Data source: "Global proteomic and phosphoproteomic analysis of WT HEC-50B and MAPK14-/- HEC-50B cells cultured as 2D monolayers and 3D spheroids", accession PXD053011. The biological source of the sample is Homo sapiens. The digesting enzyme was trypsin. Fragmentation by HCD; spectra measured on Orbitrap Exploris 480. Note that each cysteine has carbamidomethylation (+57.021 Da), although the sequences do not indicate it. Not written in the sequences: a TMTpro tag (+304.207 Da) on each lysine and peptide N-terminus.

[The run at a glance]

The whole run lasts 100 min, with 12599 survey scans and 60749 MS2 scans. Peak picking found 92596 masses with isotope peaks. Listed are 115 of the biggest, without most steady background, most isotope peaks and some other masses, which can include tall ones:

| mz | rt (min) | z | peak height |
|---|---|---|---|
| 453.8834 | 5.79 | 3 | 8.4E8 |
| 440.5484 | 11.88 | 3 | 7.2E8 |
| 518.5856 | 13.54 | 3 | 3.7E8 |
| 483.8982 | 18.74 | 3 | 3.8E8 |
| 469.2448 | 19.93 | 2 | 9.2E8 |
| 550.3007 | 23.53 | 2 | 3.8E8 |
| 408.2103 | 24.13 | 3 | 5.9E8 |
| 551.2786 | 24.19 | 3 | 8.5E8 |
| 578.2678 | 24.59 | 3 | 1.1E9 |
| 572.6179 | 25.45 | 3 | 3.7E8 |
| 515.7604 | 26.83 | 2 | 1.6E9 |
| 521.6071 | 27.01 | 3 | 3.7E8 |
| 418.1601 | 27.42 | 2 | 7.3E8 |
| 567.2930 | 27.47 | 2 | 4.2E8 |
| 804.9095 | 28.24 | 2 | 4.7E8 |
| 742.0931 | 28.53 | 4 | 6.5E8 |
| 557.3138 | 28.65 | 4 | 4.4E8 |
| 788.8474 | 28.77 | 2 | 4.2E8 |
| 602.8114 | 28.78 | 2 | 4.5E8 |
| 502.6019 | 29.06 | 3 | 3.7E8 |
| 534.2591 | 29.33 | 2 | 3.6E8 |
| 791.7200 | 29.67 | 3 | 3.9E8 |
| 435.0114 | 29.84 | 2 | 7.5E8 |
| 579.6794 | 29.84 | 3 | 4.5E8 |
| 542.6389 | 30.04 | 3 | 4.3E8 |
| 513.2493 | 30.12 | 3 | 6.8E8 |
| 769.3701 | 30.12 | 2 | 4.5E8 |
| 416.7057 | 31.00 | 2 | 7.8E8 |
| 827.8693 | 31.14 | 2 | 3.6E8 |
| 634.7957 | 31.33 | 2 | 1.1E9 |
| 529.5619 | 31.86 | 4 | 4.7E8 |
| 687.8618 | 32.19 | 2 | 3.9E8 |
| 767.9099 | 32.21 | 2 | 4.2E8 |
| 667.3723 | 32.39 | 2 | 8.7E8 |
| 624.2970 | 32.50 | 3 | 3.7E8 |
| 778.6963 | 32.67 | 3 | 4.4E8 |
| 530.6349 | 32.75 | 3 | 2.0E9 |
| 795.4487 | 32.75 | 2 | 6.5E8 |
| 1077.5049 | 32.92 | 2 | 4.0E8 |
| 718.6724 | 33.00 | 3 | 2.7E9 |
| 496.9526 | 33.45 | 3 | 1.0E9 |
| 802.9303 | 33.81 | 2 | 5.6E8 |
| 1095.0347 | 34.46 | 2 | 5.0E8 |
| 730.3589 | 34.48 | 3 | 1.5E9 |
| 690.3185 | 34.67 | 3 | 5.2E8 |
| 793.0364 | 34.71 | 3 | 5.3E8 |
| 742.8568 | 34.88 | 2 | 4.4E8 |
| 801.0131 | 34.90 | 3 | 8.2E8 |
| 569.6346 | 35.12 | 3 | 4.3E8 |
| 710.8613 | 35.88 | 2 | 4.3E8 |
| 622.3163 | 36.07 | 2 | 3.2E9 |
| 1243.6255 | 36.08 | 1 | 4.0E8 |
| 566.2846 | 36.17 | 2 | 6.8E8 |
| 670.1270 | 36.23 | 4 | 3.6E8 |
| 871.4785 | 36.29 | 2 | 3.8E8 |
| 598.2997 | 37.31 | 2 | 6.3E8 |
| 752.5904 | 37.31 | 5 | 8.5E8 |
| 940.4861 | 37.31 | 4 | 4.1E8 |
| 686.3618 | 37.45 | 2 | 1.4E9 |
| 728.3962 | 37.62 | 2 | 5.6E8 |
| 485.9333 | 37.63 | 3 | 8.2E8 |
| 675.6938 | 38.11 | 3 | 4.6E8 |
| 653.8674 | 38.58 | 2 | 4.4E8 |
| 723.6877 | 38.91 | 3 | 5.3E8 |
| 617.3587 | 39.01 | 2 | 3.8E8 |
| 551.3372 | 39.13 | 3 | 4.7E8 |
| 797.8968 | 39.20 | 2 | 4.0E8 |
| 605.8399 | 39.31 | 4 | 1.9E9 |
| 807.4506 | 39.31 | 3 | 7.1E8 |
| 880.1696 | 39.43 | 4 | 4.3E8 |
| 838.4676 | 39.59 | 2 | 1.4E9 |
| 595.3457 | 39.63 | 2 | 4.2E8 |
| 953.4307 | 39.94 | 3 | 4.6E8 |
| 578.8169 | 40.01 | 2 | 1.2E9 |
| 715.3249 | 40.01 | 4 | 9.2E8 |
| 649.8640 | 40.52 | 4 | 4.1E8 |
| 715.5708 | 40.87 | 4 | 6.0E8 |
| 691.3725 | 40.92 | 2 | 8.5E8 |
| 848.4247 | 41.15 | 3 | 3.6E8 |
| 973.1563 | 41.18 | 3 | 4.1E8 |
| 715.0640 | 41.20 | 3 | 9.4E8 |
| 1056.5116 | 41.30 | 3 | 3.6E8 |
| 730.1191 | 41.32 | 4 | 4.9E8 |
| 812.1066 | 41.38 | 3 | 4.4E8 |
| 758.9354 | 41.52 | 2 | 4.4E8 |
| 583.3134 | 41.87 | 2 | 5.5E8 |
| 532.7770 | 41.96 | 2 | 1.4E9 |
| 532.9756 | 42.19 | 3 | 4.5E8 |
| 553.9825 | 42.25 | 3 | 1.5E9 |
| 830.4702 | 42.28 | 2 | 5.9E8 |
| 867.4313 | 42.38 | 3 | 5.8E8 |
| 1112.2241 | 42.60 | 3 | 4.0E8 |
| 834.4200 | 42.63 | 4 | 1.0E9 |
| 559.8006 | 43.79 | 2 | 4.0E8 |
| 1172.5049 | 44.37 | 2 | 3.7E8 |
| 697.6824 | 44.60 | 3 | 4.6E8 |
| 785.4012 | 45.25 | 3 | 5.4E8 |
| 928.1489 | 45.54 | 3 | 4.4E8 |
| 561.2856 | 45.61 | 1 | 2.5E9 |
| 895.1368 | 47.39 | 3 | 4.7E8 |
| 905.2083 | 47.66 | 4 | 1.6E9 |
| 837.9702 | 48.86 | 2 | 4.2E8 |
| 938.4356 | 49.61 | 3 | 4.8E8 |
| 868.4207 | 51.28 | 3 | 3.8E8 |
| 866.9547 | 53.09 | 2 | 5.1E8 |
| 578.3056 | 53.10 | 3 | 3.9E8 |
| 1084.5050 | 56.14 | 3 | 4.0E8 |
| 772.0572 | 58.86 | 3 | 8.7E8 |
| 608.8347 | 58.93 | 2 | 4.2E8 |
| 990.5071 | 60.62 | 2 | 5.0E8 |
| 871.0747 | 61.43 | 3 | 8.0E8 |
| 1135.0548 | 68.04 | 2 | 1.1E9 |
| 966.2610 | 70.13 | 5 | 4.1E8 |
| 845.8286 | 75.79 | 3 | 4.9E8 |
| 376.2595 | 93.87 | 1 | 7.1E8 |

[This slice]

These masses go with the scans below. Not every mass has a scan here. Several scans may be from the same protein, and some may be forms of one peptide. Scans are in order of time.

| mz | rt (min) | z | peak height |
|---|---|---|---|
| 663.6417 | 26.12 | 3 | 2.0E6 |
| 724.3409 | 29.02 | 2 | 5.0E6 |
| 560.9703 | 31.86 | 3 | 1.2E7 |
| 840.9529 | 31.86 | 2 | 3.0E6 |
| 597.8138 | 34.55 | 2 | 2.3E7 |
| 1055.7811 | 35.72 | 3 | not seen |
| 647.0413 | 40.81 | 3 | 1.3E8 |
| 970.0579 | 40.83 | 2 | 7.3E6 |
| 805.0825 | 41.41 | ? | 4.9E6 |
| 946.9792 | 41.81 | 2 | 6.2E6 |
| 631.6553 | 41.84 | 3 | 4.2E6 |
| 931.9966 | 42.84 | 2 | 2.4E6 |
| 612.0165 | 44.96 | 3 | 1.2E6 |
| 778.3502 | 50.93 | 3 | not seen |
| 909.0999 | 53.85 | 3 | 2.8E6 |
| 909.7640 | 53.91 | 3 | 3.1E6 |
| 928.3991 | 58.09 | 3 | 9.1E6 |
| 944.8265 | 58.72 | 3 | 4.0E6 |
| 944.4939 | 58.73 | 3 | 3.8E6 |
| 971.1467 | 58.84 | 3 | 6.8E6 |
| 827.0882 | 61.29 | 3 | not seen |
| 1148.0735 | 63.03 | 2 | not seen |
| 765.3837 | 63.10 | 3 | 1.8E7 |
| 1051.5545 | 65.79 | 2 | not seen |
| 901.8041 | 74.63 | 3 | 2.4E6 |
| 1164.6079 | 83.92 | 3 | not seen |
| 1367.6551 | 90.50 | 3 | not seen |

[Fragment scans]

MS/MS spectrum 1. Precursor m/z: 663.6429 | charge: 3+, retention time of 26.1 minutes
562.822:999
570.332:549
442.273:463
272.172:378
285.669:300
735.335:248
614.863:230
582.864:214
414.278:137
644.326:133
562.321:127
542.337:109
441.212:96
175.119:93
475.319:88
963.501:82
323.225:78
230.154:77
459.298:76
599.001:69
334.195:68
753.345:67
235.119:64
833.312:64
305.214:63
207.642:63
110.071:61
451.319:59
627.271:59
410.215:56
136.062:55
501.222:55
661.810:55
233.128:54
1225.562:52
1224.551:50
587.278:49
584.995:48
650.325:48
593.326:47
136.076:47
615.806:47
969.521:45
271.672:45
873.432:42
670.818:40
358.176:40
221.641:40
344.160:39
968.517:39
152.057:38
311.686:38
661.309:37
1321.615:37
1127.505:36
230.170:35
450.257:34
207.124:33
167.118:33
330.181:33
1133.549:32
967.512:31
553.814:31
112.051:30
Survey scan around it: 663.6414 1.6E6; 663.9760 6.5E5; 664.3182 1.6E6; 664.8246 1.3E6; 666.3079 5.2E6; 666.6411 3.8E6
Assignment: HQPPYTQPHCS[Phospho]PR
Assignment confidence: 99%
Also possible: n/a
From: Erbin (ERBIN, Q96RT1)
Assignments: 570.33 is b(2)+; 442.27 is b(1)+; 272.17 is y(2)+; 285.67 is b(2)++; 735.34 is y(6)-H3PO4+; 414.28 is a(1)+; 542.34 is a(2)+; 175.12 is y(1)+; 334.20 is b(3)++; 235.12 is int. PH; 833.31 is y(6)+; 305.21 is whole tag; 110.07 is immonium H; 501.22 is y(4)-H3PO4+; 661.81 is y(11)-H3PO4++ M+1; 1225.56 is y(10)-H3PO4+ M+1; 1224.55 is y(10)-H3PO4+; 136.08 is immonium Y; 358.18 is int. PPY; 221.64 is b(1)++; 661.31 is y(11)-H3PO4++; 1321.62 is y(11)-H3PO4+; 1127.51 is y(9)-H3PO4+; 207.12 is int. PH-CO

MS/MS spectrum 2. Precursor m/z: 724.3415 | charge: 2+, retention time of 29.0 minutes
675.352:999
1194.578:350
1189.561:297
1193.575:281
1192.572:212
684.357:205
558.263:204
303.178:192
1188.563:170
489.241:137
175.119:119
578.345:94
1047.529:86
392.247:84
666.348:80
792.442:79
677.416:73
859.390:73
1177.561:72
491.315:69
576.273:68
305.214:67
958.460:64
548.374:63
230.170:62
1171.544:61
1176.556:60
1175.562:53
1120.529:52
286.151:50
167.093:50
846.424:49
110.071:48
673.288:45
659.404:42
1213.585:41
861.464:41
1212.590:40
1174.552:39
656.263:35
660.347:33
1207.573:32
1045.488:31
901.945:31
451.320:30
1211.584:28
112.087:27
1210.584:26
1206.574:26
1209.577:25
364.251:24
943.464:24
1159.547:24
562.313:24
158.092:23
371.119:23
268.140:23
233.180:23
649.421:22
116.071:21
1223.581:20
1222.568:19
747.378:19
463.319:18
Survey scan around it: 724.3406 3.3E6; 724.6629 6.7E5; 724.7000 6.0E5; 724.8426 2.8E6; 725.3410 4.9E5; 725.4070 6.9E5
Assignment: SVSVDS[Phospho]GEQR
Assignment confidence: 99%
Also possible: n/a
From: B-cell CLL/lymphoma 9-like protein (BCL9L, Q86UU0)
Assignments: 675.35 is prec-H3PO4++; 558.26 is y(5)-H3PO4+; 303.18 is y(2)+; 489.24 is y(4)+; 175.12 is y(1)+; 578.35 is b(3)+; 1047.53 is b(8)-H3PO4+; 392.25 is b(1)+; 792.44 is b(5)+; 677.42 is b(4)+; 859.39 is y(8)-H3PO4+; 491.32 is b(2)+; 305.21 is whole tag; 958.46 is y(9)-H3PO4+; 286.15 is y(2)-NH3+; 673.29 is y(6)-H3PO4+; 659.40 is b(4)-H2O+; 861.46 is b(6)-H3PO4+; 112.09 is immonium R-NH3; 364.25 is a(1)+; 158.09 is y(1)-NH3+; 649.42 is a(4)+; 463.32 is a(2)+

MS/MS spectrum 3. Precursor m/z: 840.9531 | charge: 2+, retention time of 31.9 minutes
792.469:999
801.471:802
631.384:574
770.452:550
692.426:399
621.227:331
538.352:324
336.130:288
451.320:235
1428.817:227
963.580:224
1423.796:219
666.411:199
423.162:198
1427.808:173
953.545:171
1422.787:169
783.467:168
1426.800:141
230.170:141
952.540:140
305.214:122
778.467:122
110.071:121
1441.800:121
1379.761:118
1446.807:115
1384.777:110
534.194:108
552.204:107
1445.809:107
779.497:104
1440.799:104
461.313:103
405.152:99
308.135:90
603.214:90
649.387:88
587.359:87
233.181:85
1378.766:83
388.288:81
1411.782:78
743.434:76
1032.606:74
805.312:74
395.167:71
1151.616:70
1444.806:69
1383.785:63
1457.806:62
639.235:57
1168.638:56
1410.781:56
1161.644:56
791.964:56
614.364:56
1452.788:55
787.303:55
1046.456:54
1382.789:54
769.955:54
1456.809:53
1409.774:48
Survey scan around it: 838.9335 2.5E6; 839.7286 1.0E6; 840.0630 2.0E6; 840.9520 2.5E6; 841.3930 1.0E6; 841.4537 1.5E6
Assignment: RTS[Phospho]PYPGSK
Assignment confidence: 90%
Also possible: RT[Phospho]SPYPGSK, probability 5%
The fragments leave the site open.
From: ADP-ribose pyrophosphatase, mitochondrial (NUDT9, Q9BW91)
Assignments under the best match: 631.38 is b(3)-H3PO4+; 692.43 is y(4)+; 538.35 is y(2)+; 451.32 is y(1)+; 952.54 is y(6)+; 305.21 is whole tag; 461.31 is b(1)+; 791.96 is prec-H3PO4++

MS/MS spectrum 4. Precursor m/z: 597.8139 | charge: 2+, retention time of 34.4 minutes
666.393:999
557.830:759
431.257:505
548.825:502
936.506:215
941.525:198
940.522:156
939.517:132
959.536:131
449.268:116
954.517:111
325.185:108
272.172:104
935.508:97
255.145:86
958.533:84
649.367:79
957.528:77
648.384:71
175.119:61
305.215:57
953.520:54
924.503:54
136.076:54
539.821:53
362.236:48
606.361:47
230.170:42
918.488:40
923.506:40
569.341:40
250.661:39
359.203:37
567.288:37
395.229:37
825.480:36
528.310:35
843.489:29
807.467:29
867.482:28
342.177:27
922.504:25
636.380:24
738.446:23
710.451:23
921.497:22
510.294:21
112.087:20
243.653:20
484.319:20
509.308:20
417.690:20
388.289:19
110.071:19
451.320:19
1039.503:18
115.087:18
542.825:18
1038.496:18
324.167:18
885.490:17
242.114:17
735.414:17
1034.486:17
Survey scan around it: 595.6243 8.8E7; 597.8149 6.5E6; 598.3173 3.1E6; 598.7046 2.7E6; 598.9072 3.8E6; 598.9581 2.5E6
Assignment: GS[Phospho]PPLSPR
Assignment confidence: 99%
Also possible: n/a
From: B-cell CLL/lymphoma 9-like protein (BCL9L, Q86UU0)
Assignments: 666.39 is y(6)+; 431.26 is b(2)-H3PO4+; 548.83 is prec-H3PO4++; 325.19 is y(6)-NH3++; 272.17 is y(2)+; 255.15 is y(2)-NH3+; 649.37 is y(6)-NH3+; 648.38 is y(6)-H2O+; 175.12 is y(1)+; 305.22 is whole tag; 362.24 is b(1)+; 569.34 is y(5)+; 359.20 is y(3)+; 395.23 is int. PPLS; 825.48 is b(6)-H3PO4+; 528.31 is b(3)-H3PO4+; 342.18 is y(3)-NH3+; 738.45 is b(5)-H3PO4+; 112.09 is immonium R-NH3; 735.41 is y(7)-H3PO4+

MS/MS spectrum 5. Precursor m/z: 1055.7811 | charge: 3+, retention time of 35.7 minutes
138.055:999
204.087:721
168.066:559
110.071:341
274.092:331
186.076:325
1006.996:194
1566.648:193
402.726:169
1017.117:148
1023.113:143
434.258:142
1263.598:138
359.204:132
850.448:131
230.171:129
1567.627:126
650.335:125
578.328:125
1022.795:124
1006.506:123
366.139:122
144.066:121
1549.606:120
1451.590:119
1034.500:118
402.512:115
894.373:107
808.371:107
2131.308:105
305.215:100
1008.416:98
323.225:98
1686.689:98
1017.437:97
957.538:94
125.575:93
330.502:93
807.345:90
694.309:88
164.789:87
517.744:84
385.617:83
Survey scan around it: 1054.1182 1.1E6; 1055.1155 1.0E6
Assignment: ETDSLS[Phospho]DEVTHNSNQNNSNCSSPSR as its M+2 isotope
Assignment confidence: 60%
Also possible: ETDSLS[Phospho]DEVTHN[Deamidated]SNQNNSNCSSPSR as its M+1 isotope, probability 15%; ETDS[Phospho]LSDEVTHNSNQNNSNCSSPSR as its M+2 isotope, probability 5%
From: Erbin (ERBIN, Q96RT1)
Assignments under the best match: 110.07 is immonium H; 434.26 is b(1)+; 359.20 is y(3)+; 850.45 is b(5)+; 650.34 is b(3)+; 1451.59 is y(13)+; 1034.50 is b(7)-H3PO4+; 894.37 is y(8)+; 305.22 is whole tag; 1008.42 is y(9)+; 1017.44 is b(6)+; 807.35 is y(7)+

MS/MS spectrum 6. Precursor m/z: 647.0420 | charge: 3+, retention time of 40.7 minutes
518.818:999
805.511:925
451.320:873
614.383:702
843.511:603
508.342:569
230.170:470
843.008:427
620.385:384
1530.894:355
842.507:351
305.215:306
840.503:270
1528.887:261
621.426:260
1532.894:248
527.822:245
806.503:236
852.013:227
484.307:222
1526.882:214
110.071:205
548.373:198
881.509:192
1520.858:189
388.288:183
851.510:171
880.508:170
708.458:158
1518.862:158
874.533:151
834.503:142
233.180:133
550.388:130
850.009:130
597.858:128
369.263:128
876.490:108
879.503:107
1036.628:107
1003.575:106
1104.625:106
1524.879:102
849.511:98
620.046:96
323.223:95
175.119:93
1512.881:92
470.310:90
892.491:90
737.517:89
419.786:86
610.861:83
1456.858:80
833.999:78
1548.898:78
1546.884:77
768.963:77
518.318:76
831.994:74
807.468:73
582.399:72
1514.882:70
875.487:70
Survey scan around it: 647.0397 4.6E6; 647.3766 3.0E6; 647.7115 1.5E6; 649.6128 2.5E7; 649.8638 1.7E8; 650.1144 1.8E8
Assignment: KTES[Phospho]PSLGK
Assignment confidence: 99%
Also possible: n/a
From: G protein-regulated inducer of neurite outgrowth 1 (GPRIN1, Q7Z2K8)
Assignments: 518.82 is b(4)-H3PO4++; 805.51 is y(5)+; 451.32 is y(1)+; 614.38 is prec-H3PO4+++; 508.34 is y(2)+; 305.22 is whole tag; 621.43 is y(3)+; 484.31 is b(3)++; 708.46 is y(4)+; 874.53 is y(6)-H3PO4+; 369.26 is b(1)++; 1036.63 is b(4)-H3PO4+; 1003.58 is y(7)-H3PO4+; 1104.63 is y(8)-H3PO4+; 737.52 is b(1)+; 419.79 is b(2)++; 610.86 is b(6)-H3PO4++

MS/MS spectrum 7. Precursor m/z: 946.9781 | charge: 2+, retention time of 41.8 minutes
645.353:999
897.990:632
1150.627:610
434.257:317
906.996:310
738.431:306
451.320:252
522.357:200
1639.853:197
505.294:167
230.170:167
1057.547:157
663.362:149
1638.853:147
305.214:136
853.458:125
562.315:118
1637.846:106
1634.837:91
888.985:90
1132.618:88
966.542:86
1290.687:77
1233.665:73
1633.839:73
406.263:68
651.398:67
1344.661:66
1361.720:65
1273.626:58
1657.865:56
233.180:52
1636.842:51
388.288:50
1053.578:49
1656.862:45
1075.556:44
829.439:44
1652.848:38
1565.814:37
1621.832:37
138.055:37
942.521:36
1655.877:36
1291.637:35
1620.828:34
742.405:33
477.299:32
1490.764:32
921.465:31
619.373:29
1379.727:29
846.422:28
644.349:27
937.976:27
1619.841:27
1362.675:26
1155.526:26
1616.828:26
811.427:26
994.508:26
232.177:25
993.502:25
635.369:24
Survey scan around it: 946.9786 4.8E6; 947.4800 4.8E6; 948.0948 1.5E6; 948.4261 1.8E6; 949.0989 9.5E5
Assignment: EAGT[Phospho]PSLDSEAK
Assignment confidence: 90%
Also possible: EAGTPS[Phospho]LDSEAK, probability 5%
The fragments leave the site open.
From: B-cell CLL/lymphoma 9-like protein (BCL9L, Q86UU0)
Assignments under the best match: 645.35 is b(4)-H3PO4+; 897.99 is prec-H3PO4++; 1150.63 is y(8)+; 434.26 is b(1)+; 738.43 is y(4)+; 451.32 is y(1)+; 522.36 is y(2)+; 505.29 is b(2)+; 1057.55 is b(8)-H3PO4+; 305.21 is whole tag; 853.46 is y(5)+; 562.32 is b(3)+; 1132.62 is y(8)-H2O+; 966.54 is y(6)+; 1290.69 is y(10)-H3PO4+; 1233.67 is y(9)-H3PO4+; 406.26 is a(1)+; 651.40 is y(3)+; 1344.66 is b(11)-H3PO4+; 1361.72 is y(11)-H3PO4+; 1273.63 is b(10)-H3PO4+; 1053.58 is y(7)+; 829.44 is b(6)-H3PO4+; 942.52 is b(7)-H3PO4+; 742.41 is b(5)-H3PO4+; 477.30 is a(2)+; 937.98 is prec-H2O++; 1155.53 is b(8)+

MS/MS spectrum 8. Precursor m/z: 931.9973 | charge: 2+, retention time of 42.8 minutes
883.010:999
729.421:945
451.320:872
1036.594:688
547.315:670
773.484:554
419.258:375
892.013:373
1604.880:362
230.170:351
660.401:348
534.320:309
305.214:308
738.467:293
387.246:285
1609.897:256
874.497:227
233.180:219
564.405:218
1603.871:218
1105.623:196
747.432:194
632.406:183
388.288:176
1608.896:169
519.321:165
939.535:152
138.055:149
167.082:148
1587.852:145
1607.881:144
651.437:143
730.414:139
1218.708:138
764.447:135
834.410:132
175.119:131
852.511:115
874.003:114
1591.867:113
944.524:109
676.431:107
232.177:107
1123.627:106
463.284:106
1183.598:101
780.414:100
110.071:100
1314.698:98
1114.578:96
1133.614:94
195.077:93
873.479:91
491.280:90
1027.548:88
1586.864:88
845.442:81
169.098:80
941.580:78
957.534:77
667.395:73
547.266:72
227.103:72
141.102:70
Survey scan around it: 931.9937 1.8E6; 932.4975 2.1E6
Assignment: NQIS[Phospho]PSNSSLK
Assignment confidence: 95%
Also possible: n/a
From: B-cell CLL/lymphoma 9-like protein (BCL9L, Q86UU0)
Assignments: 883.01 is prec-H3PO4++; 729.42 is b(4)-H3PO4+; 451.32 is y(1)+; 1036.59 is y(7)+; 547.32 is b(2)+; 419.26 is b(1)+; 660.40 is b(3)+; 305.21 is whole tag; 738.47 is y(4)+; 564.41 is y(2)+; 1105.62 is y(8)-H3PO4+; 632.41 is a(3)+; 519.32 is a(2)+; 939.54 is y(6)+; 651.44 is y(3)+; 1218.71 is y(9)-H3PO4+; 852.51 is y(5)+; 1314.70 is b(10)-H3PO4+; 1114.58 is b(8)-H3PO4+; 1027.55 is b(7)-H3PO4+

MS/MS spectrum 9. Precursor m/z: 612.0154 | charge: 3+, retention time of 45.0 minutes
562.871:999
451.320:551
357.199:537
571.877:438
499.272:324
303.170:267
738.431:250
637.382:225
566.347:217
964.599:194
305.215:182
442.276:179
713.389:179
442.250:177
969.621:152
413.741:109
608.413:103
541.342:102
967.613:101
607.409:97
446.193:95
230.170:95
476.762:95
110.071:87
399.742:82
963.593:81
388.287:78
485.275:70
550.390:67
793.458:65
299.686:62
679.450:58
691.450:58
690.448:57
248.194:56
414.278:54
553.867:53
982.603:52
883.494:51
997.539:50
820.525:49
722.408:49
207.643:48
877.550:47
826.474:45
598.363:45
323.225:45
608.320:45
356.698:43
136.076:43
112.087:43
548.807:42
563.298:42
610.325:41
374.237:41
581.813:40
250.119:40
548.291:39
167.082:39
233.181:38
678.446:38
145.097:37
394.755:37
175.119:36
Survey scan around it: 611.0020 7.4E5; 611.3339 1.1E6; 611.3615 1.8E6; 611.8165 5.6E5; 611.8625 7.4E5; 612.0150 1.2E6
Assignment: HVGDLGNVTADK
Assignment confidence: 99%
Also possible: n/a
From: Superoxide dismutase [Cu-Zn] (SOD1, P00441)
Assignments: 451.32 is y(1)+; 357.20 is b(4)++; 499.27 is b(7)++; 738.43 is y(4)+; 637.38 is y(3)+; 566.35 is y(2)+; 305.22 is whole tag; 442.28 is b(1)+; 713.39 is b(4)+; 442.25 is b(6)++; 413.74 is b(5)++; 541.34 is b(2)+; 110.07 is immonium H; 299.69 is b(3)++; 414.28 is a(1)+; 883.49 is b(6)+; 997.54 is b(7)+; 826.47 is b(5)+; 598.36 is b(3)+; 548.81 is b(8)++; 610.33 is y(9)-NH3++

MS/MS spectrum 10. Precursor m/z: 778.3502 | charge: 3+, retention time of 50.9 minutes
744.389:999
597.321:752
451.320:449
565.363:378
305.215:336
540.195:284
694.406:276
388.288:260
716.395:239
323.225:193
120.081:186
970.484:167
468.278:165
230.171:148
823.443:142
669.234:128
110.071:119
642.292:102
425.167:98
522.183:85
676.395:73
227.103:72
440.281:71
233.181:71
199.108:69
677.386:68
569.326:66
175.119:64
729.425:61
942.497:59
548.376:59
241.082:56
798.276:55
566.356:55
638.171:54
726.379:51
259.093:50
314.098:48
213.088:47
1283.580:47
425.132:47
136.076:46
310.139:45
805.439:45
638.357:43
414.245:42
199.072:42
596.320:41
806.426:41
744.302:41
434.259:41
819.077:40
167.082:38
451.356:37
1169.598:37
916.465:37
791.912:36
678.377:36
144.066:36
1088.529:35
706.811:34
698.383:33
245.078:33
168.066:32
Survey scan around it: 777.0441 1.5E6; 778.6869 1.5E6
Assignment: YEFPET[Phospho]DDEEENK
Assignment confidence: 99%
Also possible: n/a
From: Septin-7 (SEPTIN7, Q16181)
Assignments: 744.39 is b(3)+; 597.32 is b(2)+; 451.32 is y(1)+; 565.36 is y(2)+; 305.22 is whole tag; 694.41 is y(3)+; 716.40 is a(3)+; 120.08 is immonium F; 970.48 is b(5)+; 468.28 is b(1)+; 823.44 is y(4)+; 676.40 is y(3)-H2O+; 227.10 is int. PE; 440.28 is a(1)+; 199.11 is int. PE-CO; 677.39 is y(3)-NH3+; 569.33 is a(2)+; 241.08 is int. EE-H2O; 638.17 is int. PET[Phospho]DD; 726.38 is b(3)-H2O+; 259.09 is int. EE; 1283.58 is b(8)-H3PO4+; 136.08 is immonium Y; 805.44 is y(4)-H2O+; 806.43 is y(4)-NH3+; 245.08 is int. DE

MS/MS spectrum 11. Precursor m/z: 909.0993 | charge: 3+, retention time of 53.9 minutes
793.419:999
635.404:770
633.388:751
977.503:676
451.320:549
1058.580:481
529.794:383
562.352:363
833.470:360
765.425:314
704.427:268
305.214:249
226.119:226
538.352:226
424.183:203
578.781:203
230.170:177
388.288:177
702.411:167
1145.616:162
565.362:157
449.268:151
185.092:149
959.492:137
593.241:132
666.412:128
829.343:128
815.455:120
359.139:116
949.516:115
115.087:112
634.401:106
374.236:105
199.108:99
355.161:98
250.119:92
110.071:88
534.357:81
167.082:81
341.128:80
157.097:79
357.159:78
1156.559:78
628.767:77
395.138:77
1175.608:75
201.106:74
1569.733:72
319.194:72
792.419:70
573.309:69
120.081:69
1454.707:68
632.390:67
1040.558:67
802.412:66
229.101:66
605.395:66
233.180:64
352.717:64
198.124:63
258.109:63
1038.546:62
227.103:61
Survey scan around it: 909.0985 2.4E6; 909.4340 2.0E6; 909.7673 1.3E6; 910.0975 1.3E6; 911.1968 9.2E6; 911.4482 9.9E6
Assignment: GSLACPSPTCFSPQES[Phospho]PSK
Assignment confidence: 99%
Also possible: n/a
From: G protein-regulated inducer of neurite outgrowth 1 (GPRIN1, Q7Z2K8)
Assignments: 793.42 is b(5)+; 635.40 is y(3)+; 633.39 is b(4)+; 977.50 is b(7)+; 451.32 is y(1)+; 1058.58 is y(7)-H3PO4+; 529.79 is y(7)-H3PO4++; 562.35 is b(3)+; 833.47 is y(5)-H3PO4+; 765.43 is a(5)+; 704.43 is y(4)-H3PO4+; 305.21 is whole tag; 226.12 is int. PQ; 538.35 is y(2)+; 578.78 is y(7)++; 1145.62 is y(8)-H3PO4+; 449.27 is b(2)+; 185.09 is int. PS; 959.49 is b(7)-H2O+; 593.24 is int. PTCFS; 359.14 is int. PTC; 199.11 is int. PT; 355.16 is int. PQE; 534.36 is a(3)+; 167.08 is int. PS-H2O; 341.13 is int. PTC-H2O; 157.10 is int. PS-CO; 1156.56 is y(7)+; 395.14 is int. CFS; 1175.61 is b(9)+; 1569.73 is b(12)+; 573.31 is y(8)-H3PO4++; 120.08 is immonium F; 605.40 is a(4)+; 352.72 is y(4)-H3PO4++; 198.12 is int. PQ-CO; 258.11 is int. QE

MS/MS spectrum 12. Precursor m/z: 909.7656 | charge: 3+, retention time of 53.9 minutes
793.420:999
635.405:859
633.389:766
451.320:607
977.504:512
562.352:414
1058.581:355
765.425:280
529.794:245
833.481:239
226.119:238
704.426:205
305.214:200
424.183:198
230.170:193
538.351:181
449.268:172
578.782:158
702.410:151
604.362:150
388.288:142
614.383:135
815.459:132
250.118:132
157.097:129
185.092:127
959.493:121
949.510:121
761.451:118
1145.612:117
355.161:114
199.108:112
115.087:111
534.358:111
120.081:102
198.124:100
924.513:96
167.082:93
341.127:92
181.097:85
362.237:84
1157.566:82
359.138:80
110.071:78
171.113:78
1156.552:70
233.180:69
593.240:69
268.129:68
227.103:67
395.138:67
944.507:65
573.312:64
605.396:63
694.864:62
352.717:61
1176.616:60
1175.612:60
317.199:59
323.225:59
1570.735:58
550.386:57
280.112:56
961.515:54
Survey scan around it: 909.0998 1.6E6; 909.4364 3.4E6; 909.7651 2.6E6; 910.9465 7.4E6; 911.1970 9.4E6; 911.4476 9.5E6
Assignment: GSLACPSPTCFSPQES[Phospho]PSK as its M+2 isotope
Assignment confidence: 99%
Also possible: n/a
From: G protein-regulated inducer of neurite outgrowth 1 (GPRIN1, Q7Z2K8)
Assignments: 793.42 is b(5)+; 635.41 is y(3)+; 633.39 is b(4)+; 451.32 is y(1)+; 977.50 is b(7)+; 562.35 is b(3)+; 1058.58 is y(7)-H3PO4+; 765.43 is a(5)+; 529.79 is y(7)-H3PO4++; 226.12 is int. PQ; 704.43 is y(4)-H3PO4+; 305.21 is whole tag; 538.35 is y(2)+; 449.27 is b(2)+; 578.78 is y(7)++; 157.10 is int. PS-CO; 185.09 is int. PS; 959.49 is b(7)-H2O+; 949.51 is a(7)+; 1145.61 is y(8)-H3PO4+; 355.16 is int. PQE; 199.11 is int. PT; 534.36 is a(3)+; 120.08 is immonium F; 198.12 is int. PQ-CO; 167.08 is int. PS-H2O; 341.13 is int. PTC-H2O; 181.10 is int. PT-H2O; 362.24 is b(1)+; 359.14 is int. PTC; 171.11 is int. PT-CO; 1156.55 is y(7)+; 593.24 is int. PTCFS; 395.14 is int. CFS; 573.31 is y(8)-H3PO4++; 605.40 is a(4)+; 352.72 is y(4)-H3PO4++; 1176.62 is b(9)+ M+1; 1175.61 is b(9)+

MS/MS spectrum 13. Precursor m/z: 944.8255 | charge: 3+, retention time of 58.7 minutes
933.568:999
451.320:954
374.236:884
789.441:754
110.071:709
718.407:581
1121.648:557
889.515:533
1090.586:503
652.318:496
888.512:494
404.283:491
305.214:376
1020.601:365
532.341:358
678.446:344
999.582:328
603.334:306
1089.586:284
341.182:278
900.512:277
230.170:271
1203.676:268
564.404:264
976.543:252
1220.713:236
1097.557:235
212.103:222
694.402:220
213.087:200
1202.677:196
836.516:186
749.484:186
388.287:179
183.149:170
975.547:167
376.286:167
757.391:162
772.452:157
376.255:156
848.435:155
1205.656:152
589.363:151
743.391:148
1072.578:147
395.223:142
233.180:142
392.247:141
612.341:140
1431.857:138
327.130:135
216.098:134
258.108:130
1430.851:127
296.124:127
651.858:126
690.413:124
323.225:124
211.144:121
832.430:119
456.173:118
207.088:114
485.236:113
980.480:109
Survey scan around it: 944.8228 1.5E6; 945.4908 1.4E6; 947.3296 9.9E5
Assignment: SPTLS[Phospho]QVHS[Phospho]PLVTSPSANLK as its M+1 isotope
Assignment confidence: 60%
Also possible: SPT[Phospho]LSQVHS[Phospho]PLVTSPSANLK as its M+1 isotope, probability 20%; S[Phospho]PTLSQVHS[Phospho]PLVTSPSANLK as its M+1 isotope, probability 20%
The fragments leave the site open.
From: B-cell CLL/lymphoma 9-like protein (BCL9L, Q86UU0)
Assignments under the best match: 933.57 is y(6)+; 451.32 is y(1)+; 110.07 is immonium H; 1121.65 is y(8)+; 652.32 is b(9)-H3PO4++; 305.21 is whole tag; 1020.60 is y(7)+; 678.45 is y(3)+; 999.58 is b(7)-H3PO4+; 900.51 is b(6)-H3PO4+; 564.40 is y(2)+; 1220.71 is y(9)+; 1097.56 is b(7)+; 836.52 is y(5)+; 749.48 is y(4)+; 183.15 is int. PL-CO; 757.39 is b(11)-H3PO4++; 772.45 is b(5)-H3PO4+; 1072.58 is y(17)-H3PO4++; 392.25 is b(1)+; 1431.86 is y(11)+ M+1; 1430.85 is y(11)+; 211.14 is int. PL; 980.48 is b(6)-H2O+

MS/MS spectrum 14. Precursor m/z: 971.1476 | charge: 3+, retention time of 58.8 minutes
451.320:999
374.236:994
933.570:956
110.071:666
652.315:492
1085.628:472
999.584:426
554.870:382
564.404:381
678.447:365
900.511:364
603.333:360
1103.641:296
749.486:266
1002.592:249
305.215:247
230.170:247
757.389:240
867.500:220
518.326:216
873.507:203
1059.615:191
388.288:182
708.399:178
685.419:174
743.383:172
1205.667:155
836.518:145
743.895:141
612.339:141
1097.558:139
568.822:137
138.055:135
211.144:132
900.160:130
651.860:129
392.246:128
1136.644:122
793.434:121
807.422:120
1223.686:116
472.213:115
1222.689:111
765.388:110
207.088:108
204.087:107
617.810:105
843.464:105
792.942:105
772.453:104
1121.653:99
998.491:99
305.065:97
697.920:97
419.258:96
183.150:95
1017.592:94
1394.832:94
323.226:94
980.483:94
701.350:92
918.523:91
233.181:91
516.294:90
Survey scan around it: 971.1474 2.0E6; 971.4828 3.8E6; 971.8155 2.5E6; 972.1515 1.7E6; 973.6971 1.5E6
Assignment: S[Phospho]PTLSQVHS[Phospho]PLVTS[Phospho]PSANLK
Assignment confidence: 95%
Also possible: n/a
From: B-cell CLL/lymphoma 9-like protein (BCL9L, Q86UU0)
Assignments: 451.32 is y(1)+; 933.57 is y(6)+; 110.07 is immonium H; 999.58 is b(7)-H3PO4+; 564.40 is y(2)+; 678.45 is y(3)+; 900.51 is b(6)-H3PO4+; 1103.64 is y(8)-H3PO4+; 749.49 is y(4)+; 1002.59 is y(7)-H3PO4+; 305.22 is whole tag; 757.39 is b(11)-H3PO4++; 685.42 is b(4)-H3PO4+; 836.52 is y(5)+; 1097.56 is b(7)+; 568.82 is b(8)-H3PO4++; 211.14 is int. PL; 1136.64 is b(8)-H3PO4+; 472.21 is b(1)+; 765.39 is b(4)-H2O+; 617.81 is b(8)++; 772.45 is b(5)-H3PO4+; 998.49 is b(6)+; 305.07 is int. HS[Phospho]; 183.15 is int. PL-CO; 980.48 is b(6)-H2O+

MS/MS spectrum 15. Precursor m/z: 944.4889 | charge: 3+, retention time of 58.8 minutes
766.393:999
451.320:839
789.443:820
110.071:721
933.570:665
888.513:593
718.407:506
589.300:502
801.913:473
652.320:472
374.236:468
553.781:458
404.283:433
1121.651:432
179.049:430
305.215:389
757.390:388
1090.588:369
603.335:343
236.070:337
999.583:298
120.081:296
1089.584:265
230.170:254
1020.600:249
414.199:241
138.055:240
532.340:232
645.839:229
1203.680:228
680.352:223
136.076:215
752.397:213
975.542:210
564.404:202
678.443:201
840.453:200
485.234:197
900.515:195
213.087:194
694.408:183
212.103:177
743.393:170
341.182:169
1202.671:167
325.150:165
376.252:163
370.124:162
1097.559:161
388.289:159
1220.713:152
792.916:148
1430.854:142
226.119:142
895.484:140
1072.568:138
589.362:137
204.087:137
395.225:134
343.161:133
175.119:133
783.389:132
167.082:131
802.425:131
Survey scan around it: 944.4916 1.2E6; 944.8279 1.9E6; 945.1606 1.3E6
Compared with scan 14, the neutral mass is about 79.98 Da lighter. The peaks in common include scan 14's b(7)+, y(1)+, y(2)+, y(3)+ and y(6)+.
Assignment: S[Phospho]PTLSQVHS[Phospho]PLVTSPSANLK
Assignment confidence: 95%
Also possible: n/a
From: B-cell CLL/lymphoma 9-like protein (BCL9L, Q86UU0)
Assignments: 451.32 is y(1)+; 110.07 is immonium H; 933.57 is y(6)+; 652.32 is b(9)-H3PO4++; 1121.65 is y(8)+; 305.22 is whole tag; 757.39 is b(11)-H3PO4++; 999.58 is b(7)-H3PO4+; 1020.60 is y(7)+; 1203.68 is y(9)-NH3+; 564.40 is y(2)+; 678.44 is y(3)+; 900.52 is b(6)-H3PO4+; 1097.56 is b(7)+; 1220.71 is y(9)+; 1430.85 is y(11)+; 1072.57 is y(17)-H2O++; 343.16 is int. SPSA; 783.39 is b(4)+

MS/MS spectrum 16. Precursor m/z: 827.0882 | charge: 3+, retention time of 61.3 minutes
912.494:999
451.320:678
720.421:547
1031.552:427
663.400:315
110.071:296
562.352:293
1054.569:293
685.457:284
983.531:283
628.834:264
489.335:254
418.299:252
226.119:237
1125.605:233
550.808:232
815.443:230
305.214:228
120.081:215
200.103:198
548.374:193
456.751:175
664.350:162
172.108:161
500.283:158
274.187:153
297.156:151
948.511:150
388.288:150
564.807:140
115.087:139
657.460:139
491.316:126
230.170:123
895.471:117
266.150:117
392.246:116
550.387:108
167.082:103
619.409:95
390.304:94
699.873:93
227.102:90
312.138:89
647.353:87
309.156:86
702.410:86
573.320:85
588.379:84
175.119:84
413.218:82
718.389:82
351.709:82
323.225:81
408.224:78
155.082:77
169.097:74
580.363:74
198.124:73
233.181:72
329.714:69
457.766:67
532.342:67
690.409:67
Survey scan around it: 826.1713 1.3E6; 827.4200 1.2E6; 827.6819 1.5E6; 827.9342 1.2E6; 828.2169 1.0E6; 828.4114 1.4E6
Assignment: SVATGPMT[Phospho]PQAAAPPAFPEVR
Assignment confidence: 99%
Also possible: n/a
From: G protein-regulated inducer of neurite outgrowth 1 (GPRIN1, Q7Z2K8)
Assignments: 912.49 is y(8)+; 720.42 is b(5)+; 1031.55 is b(8)-H3PO4+; 663.40 is b(4)+; 562.35 is b(3)+; 1054.57 is y(10)+; 983.53 is y(9)+; 226.12 is int. PQ; 1125.61 is y(11)+; 815.44 is y(7)+; 305.21 is whole tag; 120.08 is immonium F; 200.10 is int. QA; 456.75 is y(8)++; 172.11 is int. QA-CO; 500.28 is y(4)+; 274.19 is y(2)+; 297.16 is int. PQA; 948.51 is b(7)+; 491.32 is b(2)+; 895.47 is y(8)-NH3+; 266.15 is int. APP; 392.25 is b(1)+; 227.10 is int. PE; 647.35 is y(5)+; 702.41 is b(5)-H2O+; 175.12 is y(1)+; 413.22 is int. PPAF; 718.39 is y(6)+; 408.22 is y(7)++; 155.08 is int. GP; 169.10 is int. AP; 198.12 is int. PQ-CO

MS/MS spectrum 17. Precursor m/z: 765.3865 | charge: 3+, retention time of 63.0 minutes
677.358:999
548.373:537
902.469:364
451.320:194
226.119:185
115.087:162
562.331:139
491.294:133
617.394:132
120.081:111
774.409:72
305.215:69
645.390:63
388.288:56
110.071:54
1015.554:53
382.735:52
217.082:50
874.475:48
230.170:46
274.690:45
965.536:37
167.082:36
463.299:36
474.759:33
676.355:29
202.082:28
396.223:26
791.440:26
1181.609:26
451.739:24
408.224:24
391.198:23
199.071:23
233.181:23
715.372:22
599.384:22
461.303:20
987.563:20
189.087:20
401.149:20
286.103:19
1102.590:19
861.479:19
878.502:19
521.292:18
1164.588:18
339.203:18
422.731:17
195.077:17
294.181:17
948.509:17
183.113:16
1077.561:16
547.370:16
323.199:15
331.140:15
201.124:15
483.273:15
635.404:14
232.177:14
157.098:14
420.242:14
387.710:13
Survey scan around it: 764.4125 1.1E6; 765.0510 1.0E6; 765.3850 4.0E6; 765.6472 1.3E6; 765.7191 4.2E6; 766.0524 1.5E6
Assignment: WADPQISESNFS[Phospho]PK
Assignment confidence: 99%
Also possible: n/a
From: ADP-ribose pyrophosphatase, mitochondrial (NUDT9, Q9BW91)
Assignments: 677.36 is b(3)+; 548.37 is y(2)+; 902.47 is b(5)+; 451.32 is y(1)+; 226.12 is int. PQ; 562.33 is b(2)+; 491.29 is b(1)+; 617.39 is y(3)-H3PO4+; 120.08 is immonium F; 774.41 is b(4)+; 305.22 is whole tag; 1015.55 is b(6)+; 382.74 is y(4)-H3PO4++; 217.08 is int. SE; 874.48 is a(5)+; 274.69 is y(2)++; 965.54 is y(6)-H3PO4+; 463.30 is a(1)+; 202.08 is int. SN; 1181.61 is y(8)-H3PO4+; 199.07 is int. SE-H2O; 715.37 is y(3)+; 987.56 is a(6)+; 189.09 is int. SE-CO; 1102.59 is b(7)+; 878.50 is y(5)-H3PO4+; 339.20 is int. PQI; 183.11 is int. IS-H2O; 201.12 is int. IS; 483.27 is y(6)-H3PO4++

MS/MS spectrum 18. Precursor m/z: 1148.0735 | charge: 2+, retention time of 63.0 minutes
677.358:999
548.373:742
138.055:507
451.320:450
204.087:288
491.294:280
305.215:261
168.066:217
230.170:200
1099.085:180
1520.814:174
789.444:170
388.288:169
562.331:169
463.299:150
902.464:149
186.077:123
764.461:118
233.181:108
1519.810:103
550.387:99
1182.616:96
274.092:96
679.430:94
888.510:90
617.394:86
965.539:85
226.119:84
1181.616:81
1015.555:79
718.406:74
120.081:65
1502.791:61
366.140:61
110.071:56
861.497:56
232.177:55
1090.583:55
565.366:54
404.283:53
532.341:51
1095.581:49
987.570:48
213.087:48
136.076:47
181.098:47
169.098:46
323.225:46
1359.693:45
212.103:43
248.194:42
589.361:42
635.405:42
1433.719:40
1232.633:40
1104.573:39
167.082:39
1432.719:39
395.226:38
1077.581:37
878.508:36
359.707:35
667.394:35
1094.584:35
Assignment: WADPQISESNFS[Phospho]PK as its M+1 isotope
Assignment confidence: 95%
Also possible: n/a
From: ADP-ribose pyrophosphatase, mitochondrial (NUDT9, Q9BW91)
Assignments: 677.36 is b(3)+; 548.37 is y(2)+; 451.32 is y(1)+; 491.29 is b(1)+; 305.22 is whole tag; 1520.81 is y(11)-H3PO4+ M+1; 562.33 is b(2)+; 463.30 is a(1)+; 902.46 is b(5)+; 764.46 is y(4)-H3PO4+; 1519.81 is y(11)-H3PO4+; 1182.62 is y(8)-H3PO4+ M+1; 617.39 is y(3)-H3PO4+; 965.54 is y(6)-H3PO4+; 226.12 is int. PQ; 1181.62 is y(8)-H3PO4+; 1015.56 is b(6)+; 120.08 is immonium F; 1095.58 is y(7)-H3PO4+ M+1; 213.09 is int. DP; 878.51 is y(5)-H3PO4+; 1094.58 is y(7)-H3PO4+

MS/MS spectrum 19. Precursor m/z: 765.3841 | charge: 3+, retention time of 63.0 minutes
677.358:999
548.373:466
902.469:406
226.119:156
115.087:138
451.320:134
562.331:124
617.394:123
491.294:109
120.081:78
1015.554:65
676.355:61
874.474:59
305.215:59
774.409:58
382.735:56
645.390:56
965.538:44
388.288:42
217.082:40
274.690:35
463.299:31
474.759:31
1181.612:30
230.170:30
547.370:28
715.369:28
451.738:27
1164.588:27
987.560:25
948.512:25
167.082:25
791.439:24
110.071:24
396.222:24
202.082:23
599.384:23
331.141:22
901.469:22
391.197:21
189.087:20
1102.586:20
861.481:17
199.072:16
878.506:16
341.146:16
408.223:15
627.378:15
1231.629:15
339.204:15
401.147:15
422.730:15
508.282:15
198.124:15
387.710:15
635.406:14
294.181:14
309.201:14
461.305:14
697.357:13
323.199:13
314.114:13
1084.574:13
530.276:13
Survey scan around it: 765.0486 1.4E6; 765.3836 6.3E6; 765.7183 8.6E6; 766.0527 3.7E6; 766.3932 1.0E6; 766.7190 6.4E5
Same precursor as scan 17 and at about the same time. Shared peaks include scan 17's b(4)+, b(5)+, b(6)+, b(7)+, y(1)+, y(2)+, y(2)++ and y(3)+.
Assignment: WADPQISESNFS[Phospho]PK
Assignment confidence: 99%
Also possible: n/a
From: ADP-ribose pyrophosphatase, mitochondrial (NUDT9, Q9BW91)
Assignments: 677.36 is b(3)+; 548.37 is y(2)+; 902.47 is b(5)+; 226.12 is int. PQ; 451.32 is y(1)+; 562.33 is b(2)+; 617.39 is y(3)-H3PO4+; 491.29 is b(1)+; 120.08 is immonium F; 1015.55 is b(6)+; 874.47 is a(5)+; 305.22 is whole tag; 774.41 is b(4)+; 382.74 is y(4)-H3PO4++; 965.54 is y(6)-H3PO4+; 217.08 is int. SE; 274.69 is y(2)++; 463.30 is a(1)+; 1181.61 is y(8)-H3PO4+; 715.37 is y(3)+; 987.56 is a(6)+; 202.08 is int. SN; 189.09 is int. SE-CO; 1102.59 is b(7)+; 199.07 is int. SE-H2O; 878.51 is y(5)-H3PO4+; 341.15 is int. DPQ; 1231.63 is b(8)+; 339.20 is int. PQI; 198.12 is int. PQ-CO; 309.20 is y(3)-H3PO4++; 697.36 is y(3)-H2O+; 1084.57 is b(7)-H2O+

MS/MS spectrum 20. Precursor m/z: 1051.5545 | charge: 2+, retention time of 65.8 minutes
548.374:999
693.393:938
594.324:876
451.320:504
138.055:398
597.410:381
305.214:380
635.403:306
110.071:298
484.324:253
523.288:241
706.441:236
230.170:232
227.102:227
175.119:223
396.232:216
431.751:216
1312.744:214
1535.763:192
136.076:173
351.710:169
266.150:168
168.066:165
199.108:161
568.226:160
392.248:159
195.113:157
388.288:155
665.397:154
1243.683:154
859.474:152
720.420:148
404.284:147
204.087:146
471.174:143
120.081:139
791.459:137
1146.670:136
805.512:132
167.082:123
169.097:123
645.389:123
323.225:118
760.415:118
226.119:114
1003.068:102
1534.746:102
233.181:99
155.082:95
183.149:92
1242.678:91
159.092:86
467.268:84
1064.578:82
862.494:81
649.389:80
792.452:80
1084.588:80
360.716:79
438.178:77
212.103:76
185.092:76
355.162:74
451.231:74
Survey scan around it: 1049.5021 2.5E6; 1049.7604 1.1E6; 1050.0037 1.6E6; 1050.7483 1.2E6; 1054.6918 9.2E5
Assignment: SMAVPS[Phospho]PGWVASPK
Assignment confidence: 99%
Also possible: n/a
From: B-cell CLL/lymphoma 9-like protein (BCL9L, Q86UU0)
Assignments: 548.37 is y(2)+; 693.39 is b(4)+; 594.32 is b(3)+; 451.32 is y(1)+; 305.21 is whole tag; 635.40 is y(3)+; 523.29 is b(2)+; 706.44 is y(4)+; 392.25 is b(1)+; 665.40 is a(4)+; 859.47 is b(6)-H3PO4+; 805.51 is y(5)+; 159.09 is immonium W

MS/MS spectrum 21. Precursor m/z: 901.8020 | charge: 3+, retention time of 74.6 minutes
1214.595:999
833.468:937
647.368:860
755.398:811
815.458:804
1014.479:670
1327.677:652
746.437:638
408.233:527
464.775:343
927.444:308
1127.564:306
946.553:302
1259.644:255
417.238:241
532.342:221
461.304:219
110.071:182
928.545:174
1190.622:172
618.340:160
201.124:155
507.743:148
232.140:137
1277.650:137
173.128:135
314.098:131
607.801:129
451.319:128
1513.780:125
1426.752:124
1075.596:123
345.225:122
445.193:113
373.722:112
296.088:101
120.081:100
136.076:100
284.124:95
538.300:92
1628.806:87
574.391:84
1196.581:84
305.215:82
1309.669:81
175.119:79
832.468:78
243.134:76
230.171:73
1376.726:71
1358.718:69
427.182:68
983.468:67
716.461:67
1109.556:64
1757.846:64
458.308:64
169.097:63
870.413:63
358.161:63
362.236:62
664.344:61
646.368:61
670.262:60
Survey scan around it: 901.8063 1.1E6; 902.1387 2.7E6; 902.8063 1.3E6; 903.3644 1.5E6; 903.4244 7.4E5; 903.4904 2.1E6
Assignment: GVADVSIEDSVISLSGDHCIIGR
Assignment confidence: 99%
Also possible: n/a
From: Superoxide dismutase [Cu-Zn] (SOD1, P00441)
Assignments: 1214.60 is y(11)+; 833.47 is b(6)+; 647.37 is b(4)+; 755.40 is y(6)+; 815.46 is b(6)-H2O+; 1014.48 is y(9)+; 1327.68 is y(12)+; 746.44 is b(5)+; 927.44 is y(8)+; 1127.56 is y(10)+; 946.55 is b(7)+; 1259.64 is b(10)-H2O+; 532.34 is b(3)+; 461.30 is b(2)+; 110.07 is immonium H; 928.55 is b(7)-H2O+; 1190.62 is b(9)+; 618.34 is y(5)+; 201.12 is int. SI; 507.74 is y(9)++; 232.14 is y(2)+; 1277.65 is b(10)+; 173.13 is int. SI-CO; 607.80 is y(11)++; 1513.78 is y(14)+; 1426.75 is y(13)+; 1075.60 is b(8)+; 345.23 is y(3)+; 445.19 is int. SIED; 1628.81 is y(15)+; 1196.58 is y(11)-H2O+; 305.22 is whole tag; 1309.67 is y(12)-H2O+; 175.12 is y(1)+; 243.13 is int. IE; 1376.73 is b(11)+; 1358.72 is b(11)-H2O+; 1109.56 is y(10)-H2O+; 1757.85 is y(16)+; 458.31 is y(4)+; 358.16 is int. IED; 362.24 is b(1)+; 664.34 is y(12)++

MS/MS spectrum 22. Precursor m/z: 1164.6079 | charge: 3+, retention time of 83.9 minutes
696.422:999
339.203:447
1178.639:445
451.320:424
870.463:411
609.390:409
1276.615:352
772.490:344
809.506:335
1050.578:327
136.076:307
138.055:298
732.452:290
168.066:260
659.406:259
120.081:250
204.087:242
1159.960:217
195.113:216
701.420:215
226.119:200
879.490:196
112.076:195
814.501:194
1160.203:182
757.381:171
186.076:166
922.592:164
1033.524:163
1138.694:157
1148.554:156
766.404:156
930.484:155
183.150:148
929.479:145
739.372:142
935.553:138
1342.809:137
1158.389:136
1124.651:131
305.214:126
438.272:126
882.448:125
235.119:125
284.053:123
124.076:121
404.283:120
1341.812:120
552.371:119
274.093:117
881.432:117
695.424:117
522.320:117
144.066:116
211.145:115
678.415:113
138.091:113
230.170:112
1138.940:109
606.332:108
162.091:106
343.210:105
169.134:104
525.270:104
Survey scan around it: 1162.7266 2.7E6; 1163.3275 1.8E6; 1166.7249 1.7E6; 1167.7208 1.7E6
Assignment: S[Phospho]ATLLYDQPLQVFTGSSSSSDLISGTK as its M+1 isotope
Assignment confidence: 55%
Also possible: SAT[Phospho]LLYDQPLQVFTGSSSSSDLISGTK as its M+1 isotope, probability 45%
The fragments leave the site open.
From: Erbin (ERBIN, Q96RT1)
Assignments under the best match: 696.42 is y(4)+; 339.20 is int. QPL; 1178.64 is b(8)-H3PO4+; 451.32 is y(1)+; 870.46 is b(5)+; 609.39 is y(3)+; 1276.62 is b(8)+; 772.49 is b(5)-H3PO4+; 809.51 is y(5)+; 1050.58 is b(7)-H3PO4+; 136.08 is immonium Y; 659.41 is b(4)-H3PO4+; 120.08 is immonium F; 226.12 is int. QP; 757.38 is b(4)+; 922.59 is y(6)+; 1033.52 is b(6)+; 1148.55 is b(7)+; 930.48 is y(16)-NH3++; 183.15 is int. PL-CO; 739.37 is b(4)-H2O+; 935.55 is b(6)-H3PO4+; 1124.65 is y(8)+; 305.21 is whole tag; 438.27 is int. PLQV; 552.37 is y(2)+; 211.15 is int. PL; 678.42 is y(4)-H2O+

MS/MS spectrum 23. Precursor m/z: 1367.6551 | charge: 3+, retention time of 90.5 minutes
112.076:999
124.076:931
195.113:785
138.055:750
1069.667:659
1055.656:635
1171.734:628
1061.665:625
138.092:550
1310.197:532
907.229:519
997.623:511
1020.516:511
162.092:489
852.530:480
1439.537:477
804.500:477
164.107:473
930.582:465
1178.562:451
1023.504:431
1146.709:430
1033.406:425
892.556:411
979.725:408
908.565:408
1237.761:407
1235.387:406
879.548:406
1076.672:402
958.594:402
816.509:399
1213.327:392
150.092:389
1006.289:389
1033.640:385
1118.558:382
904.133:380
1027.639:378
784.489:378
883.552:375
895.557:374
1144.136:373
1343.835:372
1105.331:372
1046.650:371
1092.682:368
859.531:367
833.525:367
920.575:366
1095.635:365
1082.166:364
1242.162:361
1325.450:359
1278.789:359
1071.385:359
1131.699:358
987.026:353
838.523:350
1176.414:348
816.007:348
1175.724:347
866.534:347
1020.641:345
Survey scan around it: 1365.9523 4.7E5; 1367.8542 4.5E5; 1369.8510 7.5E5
Assignment: no confident match

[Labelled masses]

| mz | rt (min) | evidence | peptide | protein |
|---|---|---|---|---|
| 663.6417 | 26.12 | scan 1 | HQPPYTQPHCS[Phospho]PR | ERBIN |
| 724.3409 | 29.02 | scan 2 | SVSVDS[Phospho]GEQR | BCL9L |
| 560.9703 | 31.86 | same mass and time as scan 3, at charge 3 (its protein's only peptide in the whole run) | RTS[Phospho]PYPGSK (site uncertain) | NUDT9 (rests on one peptide) |
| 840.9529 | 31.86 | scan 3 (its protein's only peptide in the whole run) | RTS[Phospho]PYPGSK (site uncertain) | NUDT9 (rests on one peptide) |
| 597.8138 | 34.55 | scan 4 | GS[Phospho]PPLSPR | BCL9L |
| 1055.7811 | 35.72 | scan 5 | ETDSLS[Phospho]DEVTHNSNQNNSNCSSPSR as its M+2 isotope (modification uncertain) | ERBIN |
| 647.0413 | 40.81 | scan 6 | KTES[Phospho]PSLGK | GPRIN1 |
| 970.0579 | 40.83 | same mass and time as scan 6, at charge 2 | KTES[Phospho]PSLGK | GPRIN1 |
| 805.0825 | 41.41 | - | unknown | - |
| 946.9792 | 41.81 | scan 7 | EAGT[Phospho]PSLDSEAK (site uncertain) | BCL9L |
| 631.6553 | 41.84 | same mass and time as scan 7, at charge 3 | EAGT[Phospho]PSLDSEAK (site uncertain) | BCL9L |
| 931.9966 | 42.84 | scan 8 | NQIS[Phospho]PSNSSLK | BCL9L |
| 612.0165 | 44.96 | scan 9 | HVGDLGNVTADK | SOD1 |
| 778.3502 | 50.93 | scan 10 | YEFPET[Phospho]DDEEENK | SEPTIN7 |
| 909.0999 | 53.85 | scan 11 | GSLACPSPTCFSPQES[Phospho]PSK | GPRIN1 |
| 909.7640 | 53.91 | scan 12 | GSLACPSPTCFSPQES[Phospho]PSK as its M+2 isotope | GPRIN1 |
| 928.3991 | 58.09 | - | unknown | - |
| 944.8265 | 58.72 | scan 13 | SPTLS[Phospho]QVHS[Phospho]PLVTSPSANLK as its M+1 isotope (site uncertain) | BCL9L |
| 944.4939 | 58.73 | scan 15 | S[Phospho]PTLSQVHS[Phospho]PLVTSPSANLK | BCL9L |
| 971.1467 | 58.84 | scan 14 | S[Phospho]PTLSQVHS[Phospho]PLVTS[Phospho]PSANLK | BCL9L |
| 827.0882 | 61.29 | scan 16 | SVATGPMT[Phospho]PQAAAPPAFPEVR | GPRIN1 |
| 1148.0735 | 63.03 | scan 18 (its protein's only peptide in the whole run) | WADPQISESNFS[Phospho]PK as its M+1 isotope | NUDT9 (rests on one peptide) |
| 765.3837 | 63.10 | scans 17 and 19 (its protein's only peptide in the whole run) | WADPQISESNFS[Phospho]PK | NUDT9 (rests on one peptide) |
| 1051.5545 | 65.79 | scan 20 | SMAVPS[Phospho]PGWVASPK | BCL9L |
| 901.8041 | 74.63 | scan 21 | GVADVSIEDSVISLSGDHCIIGR | SOD1 |
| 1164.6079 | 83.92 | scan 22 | S[Phospho]ATLLYDQPLQVFTGSSSSSDLISGTK as its M+1 isotope (site uncertain) | ERBIN |
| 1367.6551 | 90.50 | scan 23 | unknown | - |

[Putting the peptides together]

- Scans 1, 5 and 22: 3 peptides of Erbin (ERBIN, Q96RT1). These scans cover residues 639-663, 915-941 and 1300-1312 of its 1412 residues.
- Scans 2, 4, 7, 8, 13, 14, 15 and 20: 6 peptides of B-cell CLL/lymphoma 9-like protein (BCL9L, Q86UU0). These scans cover residues 20-27, 85-95, 116-137, 934-953 and 999-1012 of its 1499 residues.
- Scans 3, 17, 18 and 19: 2 peptides of ADP-ribose pyrophosphatase, mitochondrial (NUDT9, Q9BW91). These scans cover residues 66-74 and 110-123 of its 350 residues.
- Scans 6, 11, 12 and 16: 3 peptides of G protein-regulated inducer of neurite outgrowth 1 (GPRIN1, Q7Z2K8). These scans cover residues 89-107, 701-709 and 870-890 of its 1008 residues.
- Scans 9 and 21: 2 peptides of Superoxide dismutase [Cu-Zn] (SOD1, P00441). These scans cover residues 81-92 and 94-116 of its 154 residues.